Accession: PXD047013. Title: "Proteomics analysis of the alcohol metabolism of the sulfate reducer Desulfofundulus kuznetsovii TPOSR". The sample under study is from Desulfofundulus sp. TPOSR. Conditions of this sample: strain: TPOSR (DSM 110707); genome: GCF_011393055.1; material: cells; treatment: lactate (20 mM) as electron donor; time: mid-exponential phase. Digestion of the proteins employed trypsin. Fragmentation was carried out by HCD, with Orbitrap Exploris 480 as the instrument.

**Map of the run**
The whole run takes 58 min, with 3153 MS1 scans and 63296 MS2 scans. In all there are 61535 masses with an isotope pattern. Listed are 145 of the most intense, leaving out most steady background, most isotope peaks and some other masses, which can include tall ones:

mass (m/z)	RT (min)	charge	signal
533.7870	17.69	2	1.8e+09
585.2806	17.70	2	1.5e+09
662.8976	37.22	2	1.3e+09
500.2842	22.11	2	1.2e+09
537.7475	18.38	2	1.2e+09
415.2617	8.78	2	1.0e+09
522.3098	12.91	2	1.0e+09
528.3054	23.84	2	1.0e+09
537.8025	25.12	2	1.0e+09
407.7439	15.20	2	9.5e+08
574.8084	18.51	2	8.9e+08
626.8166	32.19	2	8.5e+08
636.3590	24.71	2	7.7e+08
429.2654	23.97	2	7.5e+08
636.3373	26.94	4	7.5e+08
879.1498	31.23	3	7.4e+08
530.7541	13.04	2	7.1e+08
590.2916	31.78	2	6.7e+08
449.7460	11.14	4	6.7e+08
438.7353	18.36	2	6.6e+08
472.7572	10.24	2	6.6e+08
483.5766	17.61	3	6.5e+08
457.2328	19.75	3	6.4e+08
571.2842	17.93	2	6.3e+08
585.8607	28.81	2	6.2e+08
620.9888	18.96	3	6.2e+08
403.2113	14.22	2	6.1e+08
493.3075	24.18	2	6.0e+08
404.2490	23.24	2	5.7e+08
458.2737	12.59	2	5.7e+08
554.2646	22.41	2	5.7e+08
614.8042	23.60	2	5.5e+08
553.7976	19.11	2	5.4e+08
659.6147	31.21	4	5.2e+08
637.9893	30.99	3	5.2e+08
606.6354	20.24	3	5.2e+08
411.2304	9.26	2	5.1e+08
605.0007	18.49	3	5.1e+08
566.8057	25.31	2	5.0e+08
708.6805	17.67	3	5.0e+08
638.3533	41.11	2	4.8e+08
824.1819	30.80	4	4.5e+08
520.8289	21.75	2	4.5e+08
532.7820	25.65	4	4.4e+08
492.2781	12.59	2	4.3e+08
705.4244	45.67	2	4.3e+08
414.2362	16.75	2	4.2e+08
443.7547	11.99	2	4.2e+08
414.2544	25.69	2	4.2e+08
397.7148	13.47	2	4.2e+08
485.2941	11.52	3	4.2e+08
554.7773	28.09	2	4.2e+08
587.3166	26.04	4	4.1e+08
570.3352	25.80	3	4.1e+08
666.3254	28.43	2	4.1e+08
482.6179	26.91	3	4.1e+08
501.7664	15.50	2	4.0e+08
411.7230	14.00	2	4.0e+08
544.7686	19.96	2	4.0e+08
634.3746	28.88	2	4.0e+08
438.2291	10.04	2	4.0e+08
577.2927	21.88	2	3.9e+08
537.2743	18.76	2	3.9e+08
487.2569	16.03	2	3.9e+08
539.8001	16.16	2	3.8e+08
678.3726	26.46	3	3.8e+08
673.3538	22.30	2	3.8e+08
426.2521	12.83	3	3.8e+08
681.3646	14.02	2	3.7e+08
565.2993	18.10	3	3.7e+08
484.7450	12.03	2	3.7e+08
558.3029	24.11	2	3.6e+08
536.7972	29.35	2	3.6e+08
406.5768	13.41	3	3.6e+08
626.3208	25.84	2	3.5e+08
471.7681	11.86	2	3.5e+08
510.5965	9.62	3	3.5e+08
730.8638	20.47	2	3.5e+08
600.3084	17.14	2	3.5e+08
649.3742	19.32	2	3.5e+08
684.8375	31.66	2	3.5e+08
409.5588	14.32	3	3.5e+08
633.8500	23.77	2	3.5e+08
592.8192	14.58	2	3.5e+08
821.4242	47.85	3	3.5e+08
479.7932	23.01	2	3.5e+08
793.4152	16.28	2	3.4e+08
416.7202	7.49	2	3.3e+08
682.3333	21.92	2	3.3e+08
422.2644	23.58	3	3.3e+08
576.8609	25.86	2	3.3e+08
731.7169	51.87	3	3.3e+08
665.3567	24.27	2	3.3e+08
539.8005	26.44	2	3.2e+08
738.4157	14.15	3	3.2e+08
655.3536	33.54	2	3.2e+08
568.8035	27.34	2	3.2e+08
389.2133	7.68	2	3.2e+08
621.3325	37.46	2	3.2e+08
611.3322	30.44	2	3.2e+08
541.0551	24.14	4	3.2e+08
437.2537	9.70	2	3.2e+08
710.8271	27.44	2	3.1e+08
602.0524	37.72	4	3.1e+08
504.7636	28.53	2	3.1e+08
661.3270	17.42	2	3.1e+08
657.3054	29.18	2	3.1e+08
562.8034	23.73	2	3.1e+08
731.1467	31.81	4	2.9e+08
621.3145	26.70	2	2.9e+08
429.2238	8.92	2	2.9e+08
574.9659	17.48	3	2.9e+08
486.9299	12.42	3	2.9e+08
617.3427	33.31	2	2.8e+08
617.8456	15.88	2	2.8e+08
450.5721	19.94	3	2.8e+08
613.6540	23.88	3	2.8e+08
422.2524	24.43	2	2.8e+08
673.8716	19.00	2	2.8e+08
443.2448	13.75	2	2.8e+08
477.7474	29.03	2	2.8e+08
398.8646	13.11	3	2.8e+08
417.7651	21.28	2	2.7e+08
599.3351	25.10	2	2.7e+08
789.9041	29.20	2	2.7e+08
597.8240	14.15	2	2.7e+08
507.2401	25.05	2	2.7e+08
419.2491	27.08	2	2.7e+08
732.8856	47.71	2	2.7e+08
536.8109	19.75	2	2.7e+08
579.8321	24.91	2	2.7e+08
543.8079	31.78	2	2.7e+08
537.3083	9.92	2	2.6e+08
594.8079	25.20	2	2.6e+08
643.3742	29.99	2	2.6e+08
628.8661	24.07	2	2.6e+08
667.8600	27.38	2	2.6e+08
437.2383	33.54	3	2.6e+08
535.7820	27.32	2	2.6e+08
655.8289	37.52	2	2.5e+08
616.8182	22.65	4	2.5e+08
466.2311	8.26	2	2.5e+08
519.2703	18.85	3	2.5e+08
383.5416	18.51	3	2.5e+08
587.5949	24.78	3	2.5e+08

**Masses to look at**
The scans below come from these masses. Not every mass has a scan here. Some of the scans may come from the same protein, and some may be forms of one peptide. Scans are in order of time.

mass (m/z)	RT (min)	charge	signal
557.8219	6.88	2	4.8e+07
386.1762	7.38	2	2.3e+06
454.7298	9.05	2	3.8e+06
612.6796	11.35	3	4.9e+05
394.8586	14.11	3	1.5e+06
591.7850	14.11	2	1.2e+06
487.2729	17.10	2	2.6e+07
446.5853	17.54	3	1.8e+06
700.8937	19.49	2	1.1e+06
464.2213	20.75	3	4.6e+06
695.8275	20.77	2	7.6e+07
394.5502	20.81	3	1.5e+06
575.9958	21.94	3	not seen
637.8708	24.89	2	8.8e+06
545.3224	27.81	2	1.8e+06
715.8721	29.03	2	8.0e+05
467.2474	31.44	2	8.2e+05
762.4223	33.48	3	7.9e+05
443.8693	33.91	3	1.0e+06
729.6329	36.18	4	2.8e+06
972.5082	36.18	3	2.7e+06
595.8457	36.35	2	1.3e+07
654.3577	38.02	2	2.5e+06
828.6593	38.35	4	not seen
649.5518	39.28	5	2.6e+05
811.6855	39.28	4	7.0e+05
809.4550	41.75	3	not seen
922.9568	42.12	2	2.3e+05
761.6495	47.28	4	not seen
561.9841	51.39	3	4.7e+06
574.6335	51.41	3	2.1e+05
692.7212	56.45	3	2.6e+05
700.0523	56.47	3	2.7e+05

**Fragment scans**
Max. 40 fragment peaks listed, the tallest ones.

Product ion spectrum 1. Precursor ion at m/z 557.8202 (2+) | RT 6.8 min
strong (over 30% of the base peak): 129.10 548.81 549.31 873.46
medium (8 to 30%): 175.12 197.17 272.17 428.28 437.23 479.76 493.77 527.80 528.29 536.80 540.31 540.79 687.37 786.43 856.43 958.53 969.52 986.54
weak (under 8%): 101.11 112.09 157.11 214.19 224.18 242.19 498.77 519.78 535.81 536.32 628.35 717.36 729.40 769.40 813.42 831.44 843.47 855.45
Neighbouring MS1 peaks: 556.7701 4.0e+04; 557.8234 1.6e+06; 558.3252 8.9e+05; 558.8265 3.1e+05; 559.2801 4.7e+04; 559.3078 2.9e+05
Top hit: KISGTAERPR
Posterior probability: 99%
From: Large ribosomal subunit protein uL18 (rplR, A0A1M6G9C2, Desulfofundulus thermosubterraneus)
Matched peaks: 549.31 is prec-NH3++, 873.46 is y8+, 548.81 is prec-H2O++, 856.43 is y8-NH3+, 437.23 is y8++, 986.54 is y9+, 428.28 is y3+, 493.77 is y9++, 272.17 is y2+, 175.12 is y1+, 786.43 is y7+, 969.52 is y9-NH3+, 687.37 is b7+, 843.47 is b8+, 242.19 is b2+, 157.11 is y1-H2O+, 101.11 is a1+, 855.45 is y8-H2O+, 214.19 is a2+, 729.40 is y6+, 769.40 is y7-NH3+, 628.35 is y5+, 224.18 is b2-H2O+, 112.09 is imm R-NH3

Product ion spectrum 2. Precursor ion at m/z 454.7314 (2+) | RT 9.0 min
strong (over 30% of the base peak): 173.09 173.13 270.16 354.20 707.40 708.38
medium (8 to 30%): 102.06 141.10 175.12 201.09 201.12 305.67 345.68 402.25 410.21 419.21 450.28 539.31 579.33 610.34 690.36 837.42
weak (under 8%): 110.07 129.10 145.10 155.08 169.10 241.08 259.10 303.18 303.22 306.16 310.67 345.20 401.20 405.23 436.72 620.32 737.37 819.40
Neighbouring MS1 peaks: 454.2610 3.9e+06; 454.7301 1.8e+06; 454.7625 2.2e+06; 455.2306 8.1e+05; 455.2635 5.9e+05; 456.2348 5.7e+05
Top hit: AEEEFKR
Posterior probability: 99%
From: Tyrosine--tRNA ligase (tyrS, A0A1M6F513, Desulfofundulus thermosubterraneus)
Matched peaks: 708.38 is y5+, 173.09 is a2+, 201.09 is b2+, 410.21 is y6-H2O++, 579.33 is y4+, 175.12 is y1+, 345.68 is y5-H2O++, 450.28 is y3+, 102.06 is imm E, 837.42 is y6+, 690.36 is y5-H2O+, 419.21 is y6++, 303.22 is y2+, 819.40 is y6-H2O+, 259.10 is EE internal, 241.08 is EE-H2O internal

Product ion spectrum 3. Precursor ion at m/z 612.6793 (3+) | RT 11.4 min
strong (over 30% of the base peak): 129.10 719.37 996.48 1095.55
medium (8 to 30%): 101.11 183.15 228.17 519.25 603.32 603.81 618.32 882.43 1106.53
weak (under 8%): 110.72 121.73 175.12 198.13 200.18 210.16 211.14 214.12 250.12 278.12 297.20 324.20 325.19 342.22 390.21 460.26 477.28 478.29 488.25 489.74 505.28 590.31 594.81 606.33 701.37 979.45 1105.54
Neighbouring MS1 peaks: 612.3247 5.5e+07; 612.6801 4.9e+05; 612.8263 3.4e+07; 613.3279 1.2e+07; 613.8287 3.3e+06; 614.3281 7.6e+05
Top hit: none found
Seems to contain ions of: KVNYTVENTR, charge 2, m/z 612.32; its peaks: 175.12 is y1+, 228.17 is b2+, 342.22 is b3+, 390.21 is y3+, 519.25 is y4+, 606.33 is b5+, 618.32 is y5+, 719.37 is y6+, 882.43 is y7+, 996.48 is y8+, 1095.55 is y9+

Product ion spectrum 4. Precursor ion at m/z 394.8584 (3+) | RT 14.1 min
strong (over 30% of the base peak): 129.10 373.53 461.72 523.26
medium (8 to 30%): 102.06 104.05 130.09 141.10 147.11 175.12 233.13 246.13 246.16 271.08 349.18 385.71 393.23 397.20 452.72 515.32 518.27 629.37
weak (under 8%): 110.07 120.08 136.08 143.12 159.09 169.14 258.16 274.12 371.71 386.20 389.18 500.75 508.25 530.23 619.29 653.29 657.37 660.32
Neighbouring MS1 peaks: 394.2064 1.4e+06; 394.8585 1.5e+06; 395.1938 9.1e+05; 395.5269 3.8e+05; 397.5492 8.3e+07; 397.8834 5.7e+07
Top hit: M[+15.9949]LEREDFAR
Posterior probability: 99%
From: Tyrosine--tRNA ligase (tyrS, A0A1M6F513, Desulfofundulus thermosubterraneus)
Matched peaks: 373.53 is prec-CH4SO+++, 461.72 is y7++, 104.05 is imm M, 518.27 is y8++, 393.23 is y3+, 175.12 is y1+, 102.06 is imm E, 452.72 is y7-H2O++, 397.20 is y6++, 233.13 is a2+, 246.16 is y2+, 120.08 is imm F, 389.18 is prec-NH3+++, 508.25 is y4+

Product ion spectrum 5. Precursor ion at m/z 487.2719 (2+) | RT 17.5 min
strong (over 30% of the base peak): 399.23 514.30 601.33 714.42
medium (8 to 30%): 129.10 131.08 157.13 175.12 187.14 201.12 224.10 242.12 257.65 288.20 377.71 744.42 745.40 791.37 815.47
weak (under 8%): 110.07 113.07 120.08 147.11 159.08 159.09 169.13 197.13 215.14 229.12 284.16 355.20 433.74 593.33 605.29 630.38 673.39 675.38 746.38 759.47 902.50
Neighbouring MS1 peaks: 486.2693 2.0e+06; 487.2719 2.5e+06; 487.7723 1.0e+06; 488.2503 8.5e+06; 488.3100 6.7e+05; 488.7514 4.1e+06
Top hit: ASTLSPELR
Posterior probability: 99%
From: Large ribosomal subunit protein uL18 (rplR, A0A1M6G9C2, Desulfofundulus thermosubterraneus)
Matched peaks: 601.33 is y5+, 514.30 is y4+, 714.42 is y6+, 242.12 is b3-H2O+, 815.47 is y7+, 288.20 is y2+, 187.14 is TL-CO internal, 175.12 is y1+, 201.12 is LS internal, 131.08 is a2+, 257.65 is y4++, 215.14 is TL internal, 902.50 is y8+, 197.13 is TL-H2O internal, 355.20 is b4-H2O+

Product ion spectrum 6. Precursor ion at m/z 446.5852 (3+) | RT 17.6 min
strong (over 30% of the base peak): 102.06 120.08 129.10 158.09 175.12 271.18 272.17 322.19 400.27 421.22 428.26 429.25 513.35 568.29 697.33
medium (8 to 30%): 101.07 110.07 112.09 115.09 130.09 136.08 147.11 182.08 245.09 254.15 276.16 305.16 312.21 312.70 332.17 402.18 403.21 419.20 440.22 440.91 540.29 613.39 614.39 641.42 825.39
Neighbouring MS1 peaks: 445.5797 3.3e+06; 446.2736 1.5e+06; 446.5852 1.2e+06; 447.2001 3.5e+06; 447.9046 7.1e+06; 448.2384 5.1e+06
Top hit: RTYFEQLKPR
Posterior probability: 99%
From: Uncharacterized protein (SAMN02745219_00943, A0A1M6DJU8, Desulfofundulus thermosubterraneus)
Matched peaks: 175.12 is y1+, 120.08 is imm F, 568.29 is b4+, 697.33 is b5+, 421.22 is b3+, 272.17 is y2+, 513.35 is y4+, 400.27 is y3+, 102.06 is imm E, 158.09 is y1-NH3+, 112.09 is imm R-NH3, 440.91 is prec-NH3+++, 136.08 is imm Y, 101.07 is imm Q, 825.39 is b6+, 403.21 is b3-H2O+, 641.42 is y5+, 540.29 is a4+, 312.70 is y5-NH3++

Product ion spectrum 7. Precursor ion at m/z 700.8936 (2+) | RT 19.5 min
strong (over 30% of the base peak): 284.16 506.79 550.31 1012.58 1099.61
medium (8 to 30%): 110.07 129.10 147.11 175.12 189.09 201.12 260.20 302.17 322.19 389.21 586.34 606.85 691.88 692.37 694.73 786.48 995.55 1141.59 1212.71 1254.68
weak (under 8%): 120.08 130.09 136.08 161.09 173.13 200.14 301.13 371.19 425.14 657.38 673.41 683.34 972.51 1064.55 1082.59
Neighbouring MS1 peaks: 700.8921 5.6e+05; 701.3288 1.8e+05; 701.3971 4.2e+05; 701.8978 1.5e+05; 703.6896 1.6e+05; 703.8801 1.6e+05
Top hit: STLSPELREQLK
Posterior probability: 99%
From: Large ribosomal subunit protein uL18 (rplR, A0A1M6G9C2, Desulfofundulus thermosubterraneus)
Matched peaks: 1012.58 is y8+, 1099.61 is y9+, 506.79 is y8++, 550.31 is y9++, 284.16 is b3-H2O+, 189.09 is b2+, 606.85 is y10++, 129.10 is y1-H2O+, 692.37 is prec-NH3++, 1212.71 is y10+, 1254.68 is b11+, 147.11 is y1+, 389.21 is b4+, 302.17 is b3+, 786.48 is y6+, 201.12 is LS internal, 995.55 is y8-NH3+, 260.20 is y2+, 1141.59 is b10+, 691.88 is prec-H2O++, 1082.59 is y9-NH3+, 130.09 is y1-NH3+, 161.09 is a2+, 657.38 is y11++, 673.41 is y5+, 371.19 is b4-H2O+, 173.13 is LS-CO internal

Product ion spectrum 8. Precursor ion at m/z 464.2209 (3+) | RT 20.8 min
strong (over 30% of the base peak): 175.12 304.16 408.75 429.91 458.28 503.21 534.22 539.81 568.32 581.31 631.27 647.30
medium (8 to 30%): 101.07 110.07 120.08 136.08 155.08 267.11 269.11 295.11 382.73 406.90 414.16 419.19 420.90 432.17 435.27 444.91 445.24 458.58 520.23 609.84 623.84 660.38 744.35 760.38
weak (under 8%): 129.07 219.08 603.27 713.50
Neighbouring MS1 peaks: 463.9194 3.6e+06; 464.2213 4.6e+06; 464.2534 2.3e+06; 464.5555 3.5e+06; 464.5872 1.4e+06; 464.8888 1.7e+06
Top hit: HMYAQIIDDER
Posterior probability: 99%
From: Large ribosomal subunit protein uL18 (rplR, A0A1M6G9C2, Desulfofundulus thermosubterraneus)
Matched peaks: 534.22 is y4+, 647.30 is y5+, 304.16 is y2+, 631.27 is b5+, 503.21 is b4+, 175.12 is y1+, 136.08 is imm Y, 269.11 is b2+, 432.17 is b3+, 419.19 is y3+, 744.35 is b6+, 760.38 is y6+, 110.07 is imm H, 101.07 is imm Q, 414.16 is b3-H2O+, 603.27 is a5+

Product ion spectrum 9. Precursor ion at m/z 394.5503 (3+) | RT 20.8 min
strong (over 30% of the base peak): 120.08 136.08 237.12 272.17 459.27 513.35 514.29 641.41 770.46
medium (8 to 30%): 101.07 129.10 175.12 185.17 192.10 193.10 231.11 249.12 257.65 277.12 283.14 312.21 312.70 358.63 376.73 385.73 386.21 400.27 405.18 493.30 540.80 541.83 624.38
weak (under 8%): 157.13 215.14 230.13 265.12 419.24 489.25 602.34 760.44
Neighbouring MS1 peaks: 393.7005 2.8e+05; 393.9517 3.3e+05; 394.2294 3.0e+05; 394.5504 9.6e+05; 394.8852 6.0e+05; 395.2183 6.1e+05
Compared with scan 6, the neutral mass is about 156.10 Da lighter. Recurring here: scan 6's y1+, y2+, y3+, y4+ and y5+. Shifted by that mass: scan 6's b3+ to 265.12 (b2+ here).
Top hit: TYFEQLKPR
Posterior probability: 99%
From: Uncharacterized protein (SAMN02745219_00943, A0A1M6DJU8, Desulfofundulus thermosubterraneus)
Matched peaks: 237.12 is a2+, 459.27 is y7++, 120.08 is imm F, 136.08 is imm Y, 641.41 is y5+, 272.17 is y2+, 513.35 is y4+, 770.46 is y6+, 400.27 is y3+, 249.12 is FE-CO internal, 101.07 is imm Q, 175.12 is y1+, 376.73 is y6-H2O++, 385.73 is y6++, 540.80 is y8++, 405.18 is FEQ internal, 277.12 is FE internal, 624.38 is y5-NH3+, 265.12 is b2+

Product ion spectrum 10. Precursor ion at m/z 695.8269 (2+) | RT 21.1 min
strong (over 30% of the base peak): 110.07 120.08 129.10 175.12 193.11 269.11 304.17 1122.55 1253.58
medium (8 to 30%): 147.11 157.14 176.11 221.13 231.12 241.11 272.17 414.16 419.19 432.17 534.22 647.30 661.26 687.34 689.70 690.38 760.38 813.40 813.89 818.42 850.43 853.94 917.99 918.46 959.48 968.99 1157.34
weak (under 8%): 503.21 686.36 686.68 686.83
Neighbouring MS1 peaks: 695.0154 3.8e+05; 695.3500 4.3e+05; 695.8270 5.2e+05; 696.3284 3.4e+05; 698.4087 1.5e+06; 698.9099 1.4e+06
Same neutral mass as scan 8, at another charge and at about the same time. The peaks in common include that scan's b3+, b4+, y1+, y2+, y3+, y4+, y5+ and y6+.
Top hit: HMYAQIIDDER
Posterior probability: 99%
From: Large ribosomal subunit protein uL18 (rplR, A0A1M6G9C2, Desulfofundulus thermosubterraneus)
Matched peaks: 1122.55 is y9+, 110.07 is imm H, 269.11 is b2+, 1253.58 is y10+, 304.17 is y2+, 175.12 is y1+, 959.48 is y8+, 414.16 is b3-H2O+, 241.11 is a2+, 760.38 is y6+, 419.19 is y3+, 647.30 is y5+, 534.22 is y4+, 432.17 is b3+, 503.21 is b4+, 686.83 is prec-H2O++

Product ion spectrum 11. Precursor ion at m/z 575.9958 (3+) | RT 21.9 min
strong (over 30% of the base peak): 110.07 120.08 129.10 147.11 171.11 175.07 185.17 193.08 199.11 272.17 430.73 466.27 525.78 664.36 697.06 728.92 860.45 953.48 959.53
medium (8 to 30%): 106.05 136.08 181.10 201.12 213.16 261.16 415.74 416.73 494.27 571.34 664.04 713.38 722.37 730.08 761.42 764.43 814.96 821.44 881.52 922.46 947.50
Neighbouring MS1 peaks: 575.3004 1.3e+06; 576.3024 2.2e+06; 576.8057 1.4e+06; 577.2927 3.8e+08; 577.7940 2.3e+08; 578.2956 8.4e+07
Top hit: PTAPDIHLGHTVVLQK
Posterior probability: 85%
Alternatives: something unlisted, probability 15%
From: Tyrosine--tRNA ligase (tyrS, A0A1M6F513, Desulfofundulus thermosubterraneus)
Matched peaks: 129.10 is y1-H2O+, 171.11 is a2+, 199.11 is b2+, 728.92 is y13++, 110.07 is imm H, 147.11 is y1+, 181.10 is b2-H2O+, 764.43 is y14++, 814.96 is y15++, 881.52 is y8+

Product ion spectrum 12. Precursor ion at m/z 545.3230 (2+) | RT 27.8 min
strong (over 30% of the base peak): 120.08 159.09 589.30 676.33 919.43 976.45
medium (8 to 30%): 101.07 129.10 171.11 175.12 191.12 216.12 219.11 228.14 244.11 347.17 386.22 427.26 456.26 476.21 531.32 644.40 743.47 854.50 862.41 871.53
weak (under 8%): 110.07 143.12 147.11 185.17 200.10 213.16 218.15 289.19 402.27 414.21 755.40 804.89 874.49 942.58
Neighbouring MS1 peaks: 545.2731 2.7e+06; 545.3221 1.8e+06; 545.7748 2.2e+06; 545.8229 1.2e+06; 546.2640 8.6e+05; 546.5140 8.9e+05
Top hit: FAQVIELAAK
Posterior probability: 99%
From: Tyrosine--tRNA ligase (tyrS, A0A1M6F513, Desulfofundulus thermosubterraneus)
Matched peaks: 120.08 is imm F, 347.17 is b3+, 644.40 is y6+, 743.47 is y7+, 191.12 is a2+, 427.26 is y8-H2O++, 101.07 is imm Q, 871.53 is y8+, 219.11 is b2+, 531.32 is y5+, 854.50 is y8-NH3+, 129.10 is y1-H2O+, 402.27 is y4+, 289.19 is y3+, 218.15 is y2+, 147.11 is y1+

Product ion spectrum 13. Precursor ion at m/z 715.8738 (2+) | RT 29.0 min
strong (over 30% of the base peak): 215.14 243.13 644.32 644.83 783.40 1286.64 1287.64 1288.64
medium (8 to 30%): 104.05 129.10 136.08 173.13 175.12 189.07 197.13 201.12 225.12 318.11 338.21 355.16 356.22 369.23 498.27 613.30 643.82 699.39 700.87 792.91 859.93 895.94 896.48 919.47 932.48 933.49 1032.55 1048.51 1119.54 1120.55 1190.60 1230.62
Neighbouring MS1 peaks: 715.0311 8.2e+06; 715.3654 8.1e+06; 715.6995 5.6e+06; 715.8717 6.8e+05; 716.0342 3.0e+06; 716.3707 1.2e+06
Top hit: SLGNYIGIDEPPR
Posterior probability: 99%
From: Tyrosine--tRNA ligase (tyrS, A0A1M6F513, Desulfofundulus thermosubterraneus)
Matched peaks: 783.40 is y7+, 896.48 is y8+, 369.23 is y3+, 175.12 is y1+, 173.13 is a2+, 136.08 is imm Y, 613.30 is y5+, 201.12 is b2+, 498.27 is y4+, 1230.62 is y11+, 355.16 is b4-NH3+

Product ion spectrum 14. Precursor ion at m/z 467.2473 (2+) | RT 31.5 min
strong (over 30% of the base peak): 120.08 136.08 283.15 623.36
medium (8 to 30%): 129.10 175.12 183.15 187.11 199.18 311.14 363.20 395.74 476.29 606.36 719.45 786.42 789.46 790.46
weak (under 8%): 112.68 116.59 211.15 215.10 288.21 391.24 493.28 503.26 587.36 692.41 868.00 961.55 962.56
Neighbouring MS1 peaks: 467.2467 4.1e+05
Top hit: FYFLSTR
Posterior probability: 99%
From: Putative tRNA (cytidine(34)-2'-O)-methyltransferase (trmL, A0A6N7IQ29, Desulfofundulus thermobenzoicus)
Matched peaks: 623.36 is y5+, 120.08 is imm F, 283.15 is a2+, 136.08 is imm Y, 476.29 is y4+, 786.42 is y6+, 363.20 is y3+, 311.14 is b2+, 175.12 is y1+

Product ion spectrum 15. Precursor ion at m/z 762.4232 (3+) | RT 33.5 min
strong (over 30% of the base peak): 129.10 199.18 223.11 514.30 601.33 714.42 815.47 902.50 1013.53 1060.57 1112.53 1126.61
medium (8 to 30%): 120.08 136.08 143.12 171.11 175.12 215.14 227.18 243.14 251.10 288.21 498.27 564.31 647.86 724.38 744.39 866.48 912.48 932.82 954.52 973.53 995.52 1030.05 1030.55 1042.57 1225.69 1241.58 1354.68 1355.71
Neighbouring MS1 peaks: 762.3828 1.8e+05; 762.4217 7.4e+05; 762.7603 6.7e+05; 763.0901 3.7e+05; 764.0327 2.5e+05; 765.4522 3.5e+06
Relative to scan 5, this peptide measures about 1311.72 Da heavier. Shared peaks include scan 5's y1+, y2+, y4+, y5+, y6+, y7+ and y8+.
Top hit: IIDDERGITLVSASTLSPELR
Posterior probability: 99%
From: Large ribosomal subunit protein uL18 (rplR, A0A1M6G9C2, Desulfofundulus thermosubterraneus)
Matched peaks: 601.33 is y5+, 902.50 is y8+, 714.42 is y6+, 1126.61 is b10+, 1060.57 is y10+, 199.18 is a2+, 514.30 is y4+, 1013.53 is b9+, 815.47 is y7+, 1225.69 is b11+, 143.12 is GI-CO internal, 498.27 is b9-H2O++, 1030.55 is y19++ 13C, 995.52 is b9-H2O+, 912.48 is b8+, 288.21 is y2+, 227.18 is b2+, 647.86 is b12-H2O++, 171.11 is GI internal, 215.14 is IT internal, 243.14 is EL internal, 1042.57 is y10-H2O+, 973.53 is y9+, 1030.05 is y19++, 175.12 is y1+, 724.38 is b6-H2O+

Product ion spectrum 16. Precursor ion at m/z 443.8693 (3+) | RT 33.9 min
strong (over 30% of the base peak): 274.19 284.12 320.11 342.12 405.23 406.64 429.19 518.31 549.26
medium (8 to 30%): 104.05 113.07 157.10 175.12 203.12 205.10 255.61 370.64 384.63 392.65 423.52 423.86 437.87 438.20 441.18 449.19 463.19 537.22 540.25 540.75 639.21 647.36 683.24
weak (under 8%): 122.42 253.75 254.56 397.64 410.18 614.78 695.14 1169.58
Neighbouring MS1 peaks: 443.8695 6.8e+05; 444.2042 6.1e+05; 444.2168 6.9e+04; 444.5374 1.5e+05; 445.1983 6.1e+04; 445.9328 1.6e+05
Top hit: TMSLPDELMVR and a calcium ion in place of two protons (+37.947 Da), position not fixed by the fragments
Posterior probability: 90%
From: Tyrosine--tRNA ligase (tyrS, A0A1M6F513, Desulfofundulus thermosubterraneus)
Matched peaks: 405.23 is y3+, 518.31 is y4+, 549.26 is y9++, 274.19 is y2+, 175.12 is y1+, 683.24 is b6+, 104.05 is imm M, 449.19 is y7++, 205.10 is a2+, 647.36 is y5+, 437.87 is prec-H2O+++, 540.25 is y9-H2O++, 438.20 is prec-NH3+++, 203.12 is y3++, 614.78 is y10++

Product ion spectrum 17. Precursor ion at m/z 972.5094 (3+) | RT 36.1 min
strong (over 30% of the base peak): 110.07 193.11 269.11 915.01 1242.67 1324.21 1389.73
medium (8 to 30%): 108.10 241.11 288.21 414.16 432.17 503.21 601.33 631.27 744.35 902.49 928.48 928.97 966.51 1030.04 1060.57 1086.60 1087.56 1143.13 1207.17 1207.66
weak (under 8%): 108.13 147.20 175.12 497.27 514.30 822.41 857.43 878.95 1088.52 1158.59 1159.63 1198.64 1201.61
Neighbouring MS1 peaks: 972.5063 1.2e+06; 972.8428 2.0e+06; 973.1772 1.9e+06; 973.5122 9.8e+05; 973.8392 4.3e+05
Against scan 15, the neutral mass is about 630.26 Da heavier. Recurring here: that scan's y1+, y2+, y4+, y5+, y8+, y10+ and y19++. Moved by the same mass: scan 15's b2+ to 857.43 (b7+ here).
Top hit: HMYAQIIDDERGITLVSASTLSPELR
Posterior probability: 99%
From: Large ribosomal subunit protein uL18 (rplR, A0A1M6G9C2, Desulfofundulus thermosubterraneus)
Matched peaks: 1324.21 is y24++, 269.11 is b2+, 110.07 is imm H, 915.01 is y17++, 1242.67 is y23++, 1389.73 is y25++, 1086.60 is y20++, 1143.13 is y21++, 1060.57 is y10+, 241.11 is a2+, 432.17 is b3+, 414.16 is b3-H2O+, 631.27 is b5+, 966.51 is prec-H2O+++, 744.35 is b6+, 1207.17 is y22++, 1030.04 is y19++, 288.21 is y2+, 601.33 is y5+, 902.49 is y8+, 503.21 is b4+, 928.48 is b16++, 1198.64 is y22-NH3++, 175.12 is y1+, 514.30 is y4+, 822.41 is b14++, 857.43 is b7+, 878.95 is b15++, 1159.63 is y11+, 1201.61 is b22++, 497.27 is y4-NH3+

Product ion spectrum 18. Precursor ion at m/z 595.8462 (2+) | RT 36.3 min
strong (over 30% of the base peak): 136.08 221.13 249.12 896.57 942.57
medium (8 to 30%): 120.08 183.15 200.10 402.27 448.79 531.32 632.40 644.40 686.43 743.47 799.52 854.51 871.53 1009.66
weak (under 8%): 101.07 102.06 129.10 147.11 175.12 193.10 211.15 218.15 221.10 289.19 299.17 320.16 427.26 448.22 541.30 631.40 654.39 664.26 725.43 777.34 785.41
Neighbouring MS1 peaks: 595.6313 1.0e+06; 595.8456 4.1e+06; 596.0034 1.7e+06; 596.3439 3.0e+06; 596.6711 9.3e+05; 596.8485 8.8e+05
Relative to scan 12, the neutral mass is about 101.05 Da heavier. The peaks in common include that scan's y1+, y2+, y3+, y4+, y5+, y6+, y7+ and y8+. Shifted by that mass: that scan's b2+ to 320.16 (b3+ here), b3+ to 448.22 (b4+ here).
Top hit: TFAQVIELAAK
Posterior probability: 99%
From: Tyrosine--tRNA ligase (tyrS, A0A1M6F513, Desulfofundulus thermosubterraneus)
Matched peaks: 221.13 is a2+, 942.57 is y9+, 249.12 is b2+, 743.47 is y7+, 644.40 is y6+, 871.53 is y8+, 120.08 is imm F, 200.10 is AQ internal, 402.27 is y4+, 531.32 is y5+, 854.51 is y8-NH3+, 101.07 is imm Q, 320.16 is b3+, 289.19 is y3+, 427.26 is y8-H2O++, 129.10 is y1-H2O+, 448.22 is b4+, 218.15 is y2+, 102.06 is imm E, 299.17 is AQV internal, 147.11 is y1+

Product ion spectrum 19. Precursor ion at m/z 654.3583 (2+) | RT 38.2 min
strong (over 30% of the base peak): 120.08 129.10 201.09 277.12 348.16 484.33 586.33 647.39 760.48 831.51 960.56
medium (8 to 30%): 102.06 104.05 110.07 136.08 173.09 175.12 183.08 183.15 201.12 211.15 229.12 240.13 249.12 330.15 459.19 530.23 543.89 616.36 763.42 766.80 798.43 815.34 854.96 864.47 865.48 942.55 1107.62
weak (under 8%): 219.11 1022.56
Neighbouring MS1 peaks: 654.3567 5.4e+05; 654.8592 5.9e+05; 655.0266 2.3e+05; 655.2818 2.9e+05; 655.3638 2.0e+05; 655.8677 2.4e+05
Top hit: EAFEALYPLVR
Posterior probability: 99%
From: Predicted oxidoreductase, contains short-chain dehydrogenase (SDR) and DUF2520 domains (SAMN02745219_01070, A0A1M6DZC1, Desulfofundulus thermosubterraneus)
Matched peaks: 831.51 is y7+, 120.08 is imm F, 647.39 is y5+, 760.48 is y6+, 484.33 is y4+, 960.56 is y8+, 348.16 is b3+, 277.12 is FE internal, 201.09 is b2+, 136.08 is imm Y, 175.12 is y1+, 1107.62 is y9+, 173.09 is a2+, 459.19 is b4-H2O+, 330.15 is b3-H2O+, 183.15 is PL-CO internal, 183.08 is b2-H2O+, 102.06 is a1+, 211.15 is PL internal, 530.23 is b5-H2O+, 942.55 is y8-H2O+, 249.12 is FE-CO internal, 219.11 is AF internal

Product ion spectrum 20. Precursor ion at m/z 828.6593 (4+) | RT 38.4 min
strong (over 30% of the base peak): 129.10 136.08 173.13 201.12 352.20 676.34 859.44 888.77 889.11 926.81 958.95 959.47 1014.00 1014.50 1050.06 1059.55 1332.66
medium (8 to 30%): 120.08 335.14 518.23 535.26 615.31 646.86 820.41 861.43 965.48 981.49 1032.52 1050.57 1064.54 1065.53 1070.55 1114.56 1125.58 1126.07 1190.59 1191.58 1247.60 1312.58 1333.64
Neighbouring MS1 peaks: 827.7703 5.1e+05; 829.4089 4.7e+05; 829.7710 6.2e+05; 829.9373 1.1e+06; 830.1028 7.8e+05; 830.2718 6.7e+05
Top hit: SLGNYIGIDEPPREMYGKTMSLPDELMVR
Posterior probability: 90%
From: Tyrosine--tRNA ligase (tyrS, A0A1M6F513, Desulfofundulus thermosubterraneus)
Matched peaks: 859.44 is y7+, 173.13 is a2+, 136.08 is imm Y, 889.11 is b24+++, 201.12 is b2+, 1059.55 is y9+, 1332.66 is y23++, 888.77 is y23+++, 1190.59 is y10+, 535.26 is b5+, 1125.58 is y19++, 335.14 is GNY internal, 1247.60 is y21++, 518.23 is b5-NH3+, 820.41 is y14++

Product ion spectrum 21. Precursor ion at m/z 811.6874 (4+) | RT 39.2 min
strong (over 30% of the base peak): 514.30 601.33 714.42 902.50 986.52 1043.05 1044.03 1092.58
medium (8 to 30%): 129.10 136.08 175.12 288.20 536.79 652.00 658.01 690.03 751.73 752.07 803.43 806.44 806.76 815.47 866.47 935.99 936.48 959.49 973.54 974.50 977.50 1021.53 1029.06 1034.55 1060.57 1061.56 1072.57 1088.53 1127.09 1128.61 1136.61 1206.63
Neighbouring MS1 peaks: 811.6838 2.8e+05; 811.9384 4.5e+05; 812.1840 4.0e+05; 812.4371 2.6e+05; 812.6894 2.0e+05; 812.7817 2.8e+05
Relative to scan 17, the neutral mass is about 328.21 Da heavier. The peaks in common include that scan's y1+, y2+, y4+, y5+, y8+ and y10+. Shifted by that mass, divided by the ion's charge: scan 17's b5+ to 959.49 (b8+ here), b6+ to 1072.57 (b9+ here), b14++ to 986.52 (b17++ here), b15++ to 1043.05 (b18++ here), b16++ to 1092.58 (b19++ here).
Top hit: SLKHMYAQIIDDERGITLVSASTLSPELR
Posterior probability: 99%
From: Large ribosomal subunit protein uL18 (rplR, A0A1M6G9C2, Desulfofundulus thermosubterraneus)
Matched peaks: 601.33 is y5+, 1043.05 is b18++, 514.30 is y4+, 714.42 is y6+, 986.52 is b17++, 1092.58 is b19++, 902.50 is y8+, 977.50 is b17-H2O++, 815.47 is y7+, 536.79 is b9++, 1060.57 is y10+, 1127.09 is b20-H2O++, 973.54 is y9+, 658.01 is b17+++, 1206.63 is b22-NH3++, 1034.55 is b18-NH3++, 288.20 is y2+, 175.12 is y1+, 959.49 is b8+, 136.08 is imm Y, 1021.53 is y19-NH3++, 1072.57 is b9+, 935.99 is b16++

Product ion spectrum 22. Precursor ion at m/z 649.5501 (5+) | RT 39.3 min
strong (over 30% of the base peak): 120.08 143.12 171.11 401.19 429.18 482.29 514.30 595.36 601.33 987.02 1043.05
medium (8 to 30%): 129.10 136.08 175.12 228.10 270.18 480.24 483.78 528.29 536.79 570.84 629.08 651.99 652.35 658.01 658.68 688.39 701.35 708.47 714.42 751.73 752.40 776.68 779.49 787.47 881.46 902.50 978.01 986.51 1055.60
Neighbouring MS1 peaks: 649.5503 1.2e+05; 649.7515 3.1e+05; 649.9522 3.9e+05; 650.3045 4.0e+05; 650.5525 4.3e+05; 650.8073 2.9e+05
Same neutral mass as scan 21, in a different charge state and at about the same time. Shared peaks include scan 21's b17++, b17+++, b18++, y1+, y4+, y5+, y6+ and y8+.
Top hit: SLKHMYAQIIDDERGITLVSASTLSPELR
Posterior probability: 90%
From: Large ribosomal subunit protein uL18 (rplR, A0A1M6G9C2, Desulfofundulus thermosubterraneus)
Matched peaks: 601.33 is y5+, 514.30 is y4+, 1043.05 is b18++, 987.02 is b17++ 13C, 658.01 is b17+++, 986.51 is b17++, 136.08 is imm Y, 902.50 is y8+, 480.24 is b8++, 175.12 is y1+, 714.42 is y6+, 536.79 is b9++

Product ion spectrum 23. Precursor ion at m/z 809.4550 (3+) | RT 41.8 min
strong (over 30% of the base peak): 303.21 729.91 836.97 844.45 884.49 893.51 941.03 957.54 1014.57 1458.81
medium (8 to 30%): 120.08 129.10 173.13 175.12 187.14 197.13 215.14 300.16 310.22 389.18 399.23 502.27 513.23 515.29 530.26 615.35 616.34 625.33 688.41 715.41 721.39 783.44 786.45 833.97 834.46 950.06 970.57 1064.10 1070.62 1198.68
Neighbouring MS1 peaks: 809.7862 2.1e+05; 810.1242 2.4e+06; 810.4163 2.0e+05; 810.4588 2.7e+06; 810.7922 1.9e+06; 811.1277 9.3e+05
Top hit: ADLVFITTPDREIAPVSELIAR
Posterior probability: 90%
From: Predicted oxidoreductase, contains short-chain dehydrogenase (SDR) and DUF2520 domains (SAMN02745219_01070, A0A1M6DZC1, Desulfofundulus thermosubterraneus)
Matched peaks: 1014.57 is y18++, 884.49 is y16++, 941.03 is y17++, 300.16 is b3+, 833.97 is y15++, 1064.10 is y19++, 783.44 is y14++, 399.23 is b4+, 175.12 is y1+, 120.08 is imm F, 688.41 is y6+

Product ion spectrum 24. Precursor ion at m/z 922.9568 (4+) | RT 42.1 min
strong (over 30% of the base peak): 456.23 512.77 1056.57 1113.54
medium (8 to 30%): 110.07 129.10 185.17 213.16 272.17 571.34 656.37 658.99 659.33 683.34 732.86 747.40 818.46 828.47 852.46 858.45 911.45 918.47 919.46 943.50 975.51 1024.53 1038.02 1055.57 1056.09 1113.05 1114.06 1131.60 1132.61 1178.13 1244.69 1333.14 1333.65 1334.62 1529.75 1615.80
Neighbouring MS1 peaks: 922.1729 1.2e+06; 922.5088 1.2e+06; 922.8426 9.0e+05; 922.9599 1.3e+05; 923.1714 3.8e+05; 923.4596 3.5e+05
Top hit: unassigned

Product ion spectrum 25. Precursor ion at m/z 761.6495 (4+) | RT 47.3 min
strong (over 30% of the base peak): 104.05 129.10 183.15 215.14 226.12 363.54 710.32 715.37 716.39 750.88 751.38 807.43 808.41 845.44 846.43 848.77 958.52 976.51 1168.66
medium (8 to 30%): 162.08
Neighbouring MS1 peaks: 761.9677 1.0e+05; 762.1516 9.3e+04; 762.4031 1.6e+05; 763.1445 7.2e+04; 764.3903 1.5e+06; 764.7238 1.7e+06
Top hit: TLQREYGQEPQVAIMMPILEGLDGVQK
Posterior probability: 90%
From: Tyrosine--tRNA ligase (tyrS, A0A1M6F513, Desulfofundulus thermosubterraneus)
Matched peaks: 716.39 is y7+, 751.38 is b13++ 13C, 845.44 is y8+, 958.52 is y9+, 807.43 is b14++, 104.05 is imm M, 750.88 is b13++, 215.14 is b2+, 1168.66 is y11+, 129.10 is y1-H2O+, 715.37 is b12++, 226.12 is PQ internal

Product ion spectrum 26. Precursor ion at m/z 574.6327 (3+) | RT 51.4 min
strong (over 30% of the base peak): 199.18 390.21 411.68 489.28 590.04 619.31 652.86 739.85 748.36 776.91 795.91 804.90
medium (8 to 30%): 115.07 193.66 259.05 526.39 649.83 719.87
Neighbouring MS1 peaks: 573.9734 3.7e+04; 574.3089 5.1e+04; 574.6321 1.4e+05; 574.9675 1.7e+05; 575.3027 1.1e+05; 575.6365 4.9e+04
Top hit: ILEELADVLGAAVGASR with a calcium ion in place of two protons (+37.947 Da) (unlocalised)
Posterior probability: 40%
Alternatives: something unlisted, probability 60%
From: Electron transfer flavoprotein subunit alpha/FixB family protein (GFC01_17520, A0A6N7IWT0, Desulfofundulus thermobenzoicus), if the peptide is right
Matched peaks: 748.36 is y15++, 804.90 is y16++, 390.21 is y4+, 489.28 is y5+, 739.85 is y15-NH3++, 199.18 is a2+, 795.91 is y16-H2O++, 619.31 is y13++

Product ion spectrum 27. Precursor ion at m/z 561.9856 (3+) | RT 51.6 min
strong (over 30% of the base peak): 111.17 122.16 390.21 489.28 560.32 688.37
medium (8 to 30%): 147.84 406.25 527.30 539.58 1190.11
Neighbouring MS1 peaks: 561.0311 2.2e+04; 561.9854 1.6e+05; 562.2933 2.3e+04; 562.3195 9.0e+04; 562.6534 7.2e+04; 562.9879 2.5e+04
Top hit: ILEELADVLGAAVGASR
Posterior probability: 90%
From: Electron transfer flavoprotein subunit alpha/FixB family protein (GFC01_17520, A0A6N7IWT0, Desulfofundulus thermobenzoicus)
Matched peaks: 390.21 is y4+, 688.37 is y8+, 560.32 is y6+, 489.28 is y5+

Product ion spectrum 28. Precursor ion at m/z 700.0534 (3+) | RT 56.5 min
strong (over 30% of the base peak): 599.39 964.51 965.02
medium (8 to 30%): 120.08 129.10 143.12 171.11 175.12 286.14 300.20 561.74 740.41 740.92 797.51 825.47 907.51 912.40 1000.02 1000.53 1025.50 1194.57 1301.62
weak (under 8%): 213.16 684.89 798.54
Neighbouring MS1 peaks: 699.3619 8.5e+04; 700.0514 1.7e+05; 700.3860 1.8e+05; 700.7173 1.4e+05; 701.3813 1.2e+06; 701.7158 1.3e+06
Top hit: VADYGIVGDLFEVVPLLTR with a sodium ion in place of a proton (+21.982 Da); the site is not settled
Posterior probability: 90%
From: Electron transfer flavoprotein subunit alpha/FixB family protein (GFC01_17520, A0A6N7IWT0, Desulfofundulus thermobenzoicus)
Matched peaks: 599.39 is y5+, 964.51 is y17++, 825.47 is y15++, 300.20 is y5++, 1301.62 is b12+, 171.11 is b2+, 740.92 is y13++ 13C, 740.41 is y13++, 143.12 is a2+, 286.14 is b3+, 1000.02 is y18++, 120.08 is imm F, 1025.50 is b10+, 175.12 is y1+, 797.51 is y7+, 912.40 is b9+, 213.16 is IV internal

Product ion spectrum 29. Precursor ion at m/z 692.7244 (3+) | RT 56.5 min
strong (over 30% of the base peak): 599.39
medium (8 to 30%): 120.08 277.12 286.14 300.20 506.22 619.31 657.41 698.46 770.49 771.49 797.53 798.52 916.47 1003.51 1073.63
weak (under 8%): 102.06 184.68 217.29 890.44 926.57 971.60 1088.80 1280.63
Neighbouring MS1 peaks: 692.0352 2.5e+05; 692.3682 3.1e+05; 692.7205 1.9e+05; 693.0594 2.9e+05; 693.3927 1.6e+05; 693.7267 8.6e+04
Against scan 28, this peptide measures about 21.99 Da lighter. Recurring here: scan 28's b3+, y5+, y5++ and y7+. Moved by the same mass: that scan's b10+ to 1003.51.
Top hit: VADYGIVGDLFEVVPLLTR
Posterior probability: 99%
From: Electron transfer flavoprotein subunit alpha/FixB family protein (GFC01_17520, A0A6N7IWT0, Desulfofundulus thermobenzoicus)
Matched peaks: 599.39 is y5+, 698.46 is y6+, 120.08 is imm F, 300.20 is y5++, 797.53 is y7+, 619.31 is b6+, 1003.51 is b10+, 286.14 is b3+, 1073.63 is y9+, 506.22 is b5+, 277.12 is FE internal, 890.44 is b9+, 926.57 is y8+, 102.06 is imm E

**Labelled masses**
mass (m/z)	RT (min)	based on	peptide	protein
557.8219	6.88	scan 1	KISGTAERPR	rplR
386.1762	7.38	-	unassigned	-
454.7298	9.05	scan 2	AEEEFKR	tyrS
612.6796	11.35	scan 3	unassigned	-
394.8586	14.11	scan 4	M[+15.9949]LEREDFAR	tyrS
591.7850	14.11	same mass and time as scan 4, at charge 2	M[+15.9949]LEREDFAR	tyrS
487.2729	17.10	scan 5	ASTLSPELR	rplR
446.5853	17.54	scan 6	RTYFEQLKPR	Uncharacterized protein (A0A1M6DJU8)
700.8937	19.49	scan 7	STLSPELREQLK	rplR
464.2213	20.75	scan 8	HMYAQIIDDER	rplR
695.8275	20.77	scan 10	HMYAQIIDDER	rplR
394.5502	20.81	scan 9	TYFEQLKPR	Uncharacterized protein (A0A1M6DJU8)
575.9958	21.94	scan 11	PTAPDIHLGHTVVLQK	tyrS
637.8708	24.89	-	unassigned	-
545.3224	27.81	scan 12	FAQVIELAAK	tyrS
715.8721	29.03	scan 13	SLGNYIGIDEPPR	tyrS
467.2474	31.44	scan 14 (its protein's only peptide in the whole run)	FYFLSTR	trmL (rests on one peptide)
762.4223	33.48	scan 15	IIDDERGITLVSASTLSPELR	rplR
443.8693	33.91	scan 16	TMSLPDELMVR and a calcium ion in place of two protons (+37.947 Da), position not fixed by the fragments	tyrS
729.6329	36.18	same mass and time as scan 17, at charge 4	HMYAQIIDDERGITLVSASTLSPELR	rplR
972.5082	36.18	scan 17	HMYAQIIDDERGITLVSASTLSPELR	rplR
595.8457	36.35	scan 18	TFAQVIELAAK	tyrS
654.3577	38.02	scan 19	EAFEALYPLVR	Predicted oxidoreductase, contains short-chain dehydrogenase (SDR) and DUF2520 domains (A0A1M6DZC1)
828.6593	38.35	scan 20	SLGNYIGIDEPPREMYGKTMSLPDELMVR	tyrS
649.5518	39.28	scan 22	SLKHMYAQIIDDERGITLVSASTLSPELR	rplR
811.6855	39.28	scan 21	SLKHMYAQIIDDERGITLVSASTLSPELR	rplR
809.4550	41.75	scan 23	ADLVFITTPDREIAPVSELIAR	Predicted oxidoreductase, contains short-chain dehydrogenase (SDR) and DUF2520 domains (A0A1M6DZC1)
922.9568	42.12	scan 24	unassigned	-
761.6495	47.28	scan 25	TLQREYGQEPQVAIMMPILEGLDGVQK	tyrS
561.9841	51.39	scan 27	ILEELADVLGAAVGASR	Electron transfer flavoprotein subunit alpha/FixB family protein (A0A6N7IWT0)
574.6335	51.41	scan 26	ILEELADVLGAAVGASR with a calcium ion in place of two protons (+37.947 Da); the site is not settled (only a guess)	Electron transfer flavoprotein subunit alpha/FixB family protein (A0A6N7IWT0), if the peptide is right
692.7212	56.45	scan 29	VADYGIVGDLFEVVPLLTR	Electron transfer flavoprotein subunit alpha/FixB family protein (A0A6N7IWT0)
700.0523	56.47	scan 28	VADYGIVGDLFEVVPLLTR with a sodium ion in place of a proton (+21.982 Da); the site is not settled	Electron transfer flavoprotein subunit alpha/FixB family protein (A0A6N7IWT0)

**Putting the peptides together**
- Scans 1, 5, 7, 8, 10, 15, 17, 21 and 22: 7 peptides of Large ribosomal subunit protein uL18 (rplR, A0A1M6G9C2, Desulfofundulus thermosubterraneus). These scans cover residues 21-30 and 36-68 of its 122 residues.
- Scans 2, 4, 11, 12, 13, 16, 18, 20 and 25: 9 peptides of Tyrosine--tRNA ligase (tyrS, A0A1M6F513, Desulfofundulus thermosubterraneus). These scans cover residues 46-61, 134-144, 150-158, 204-230, 234-262 and 313-319 of its 408 residues.
- Scans 6 and 9: 2 peptides of Uncharacterized protein (SAMN02745219_00943, A0A1M6DJU8, Desulfofundulus thermosubterraneus). These scans cover residues 36-45 of its 143 residues.
- Scans 19 and 23: 2 peptides of Predicted oxidoreductase, contains short-chain dehydrogenase (SDR) and DUF2520 domains (SAMN02745219_01070, A0A1M6DZC1, Desulfofundulus thermosubterraneus). These scans cover residues 62-83 and 204-214 of its 305 residues.
- Scans 27, 28 and 29: 2 peptides of Electron transfer flavoprotein subunit alpha/FixB family protein (GFC01_17520, A0A6N7IWT0, Desulfofundulus thermobenzoicus). These scans cover residues 224-240 and 301-319 of its 326 residues. Scan 26 may belong here too.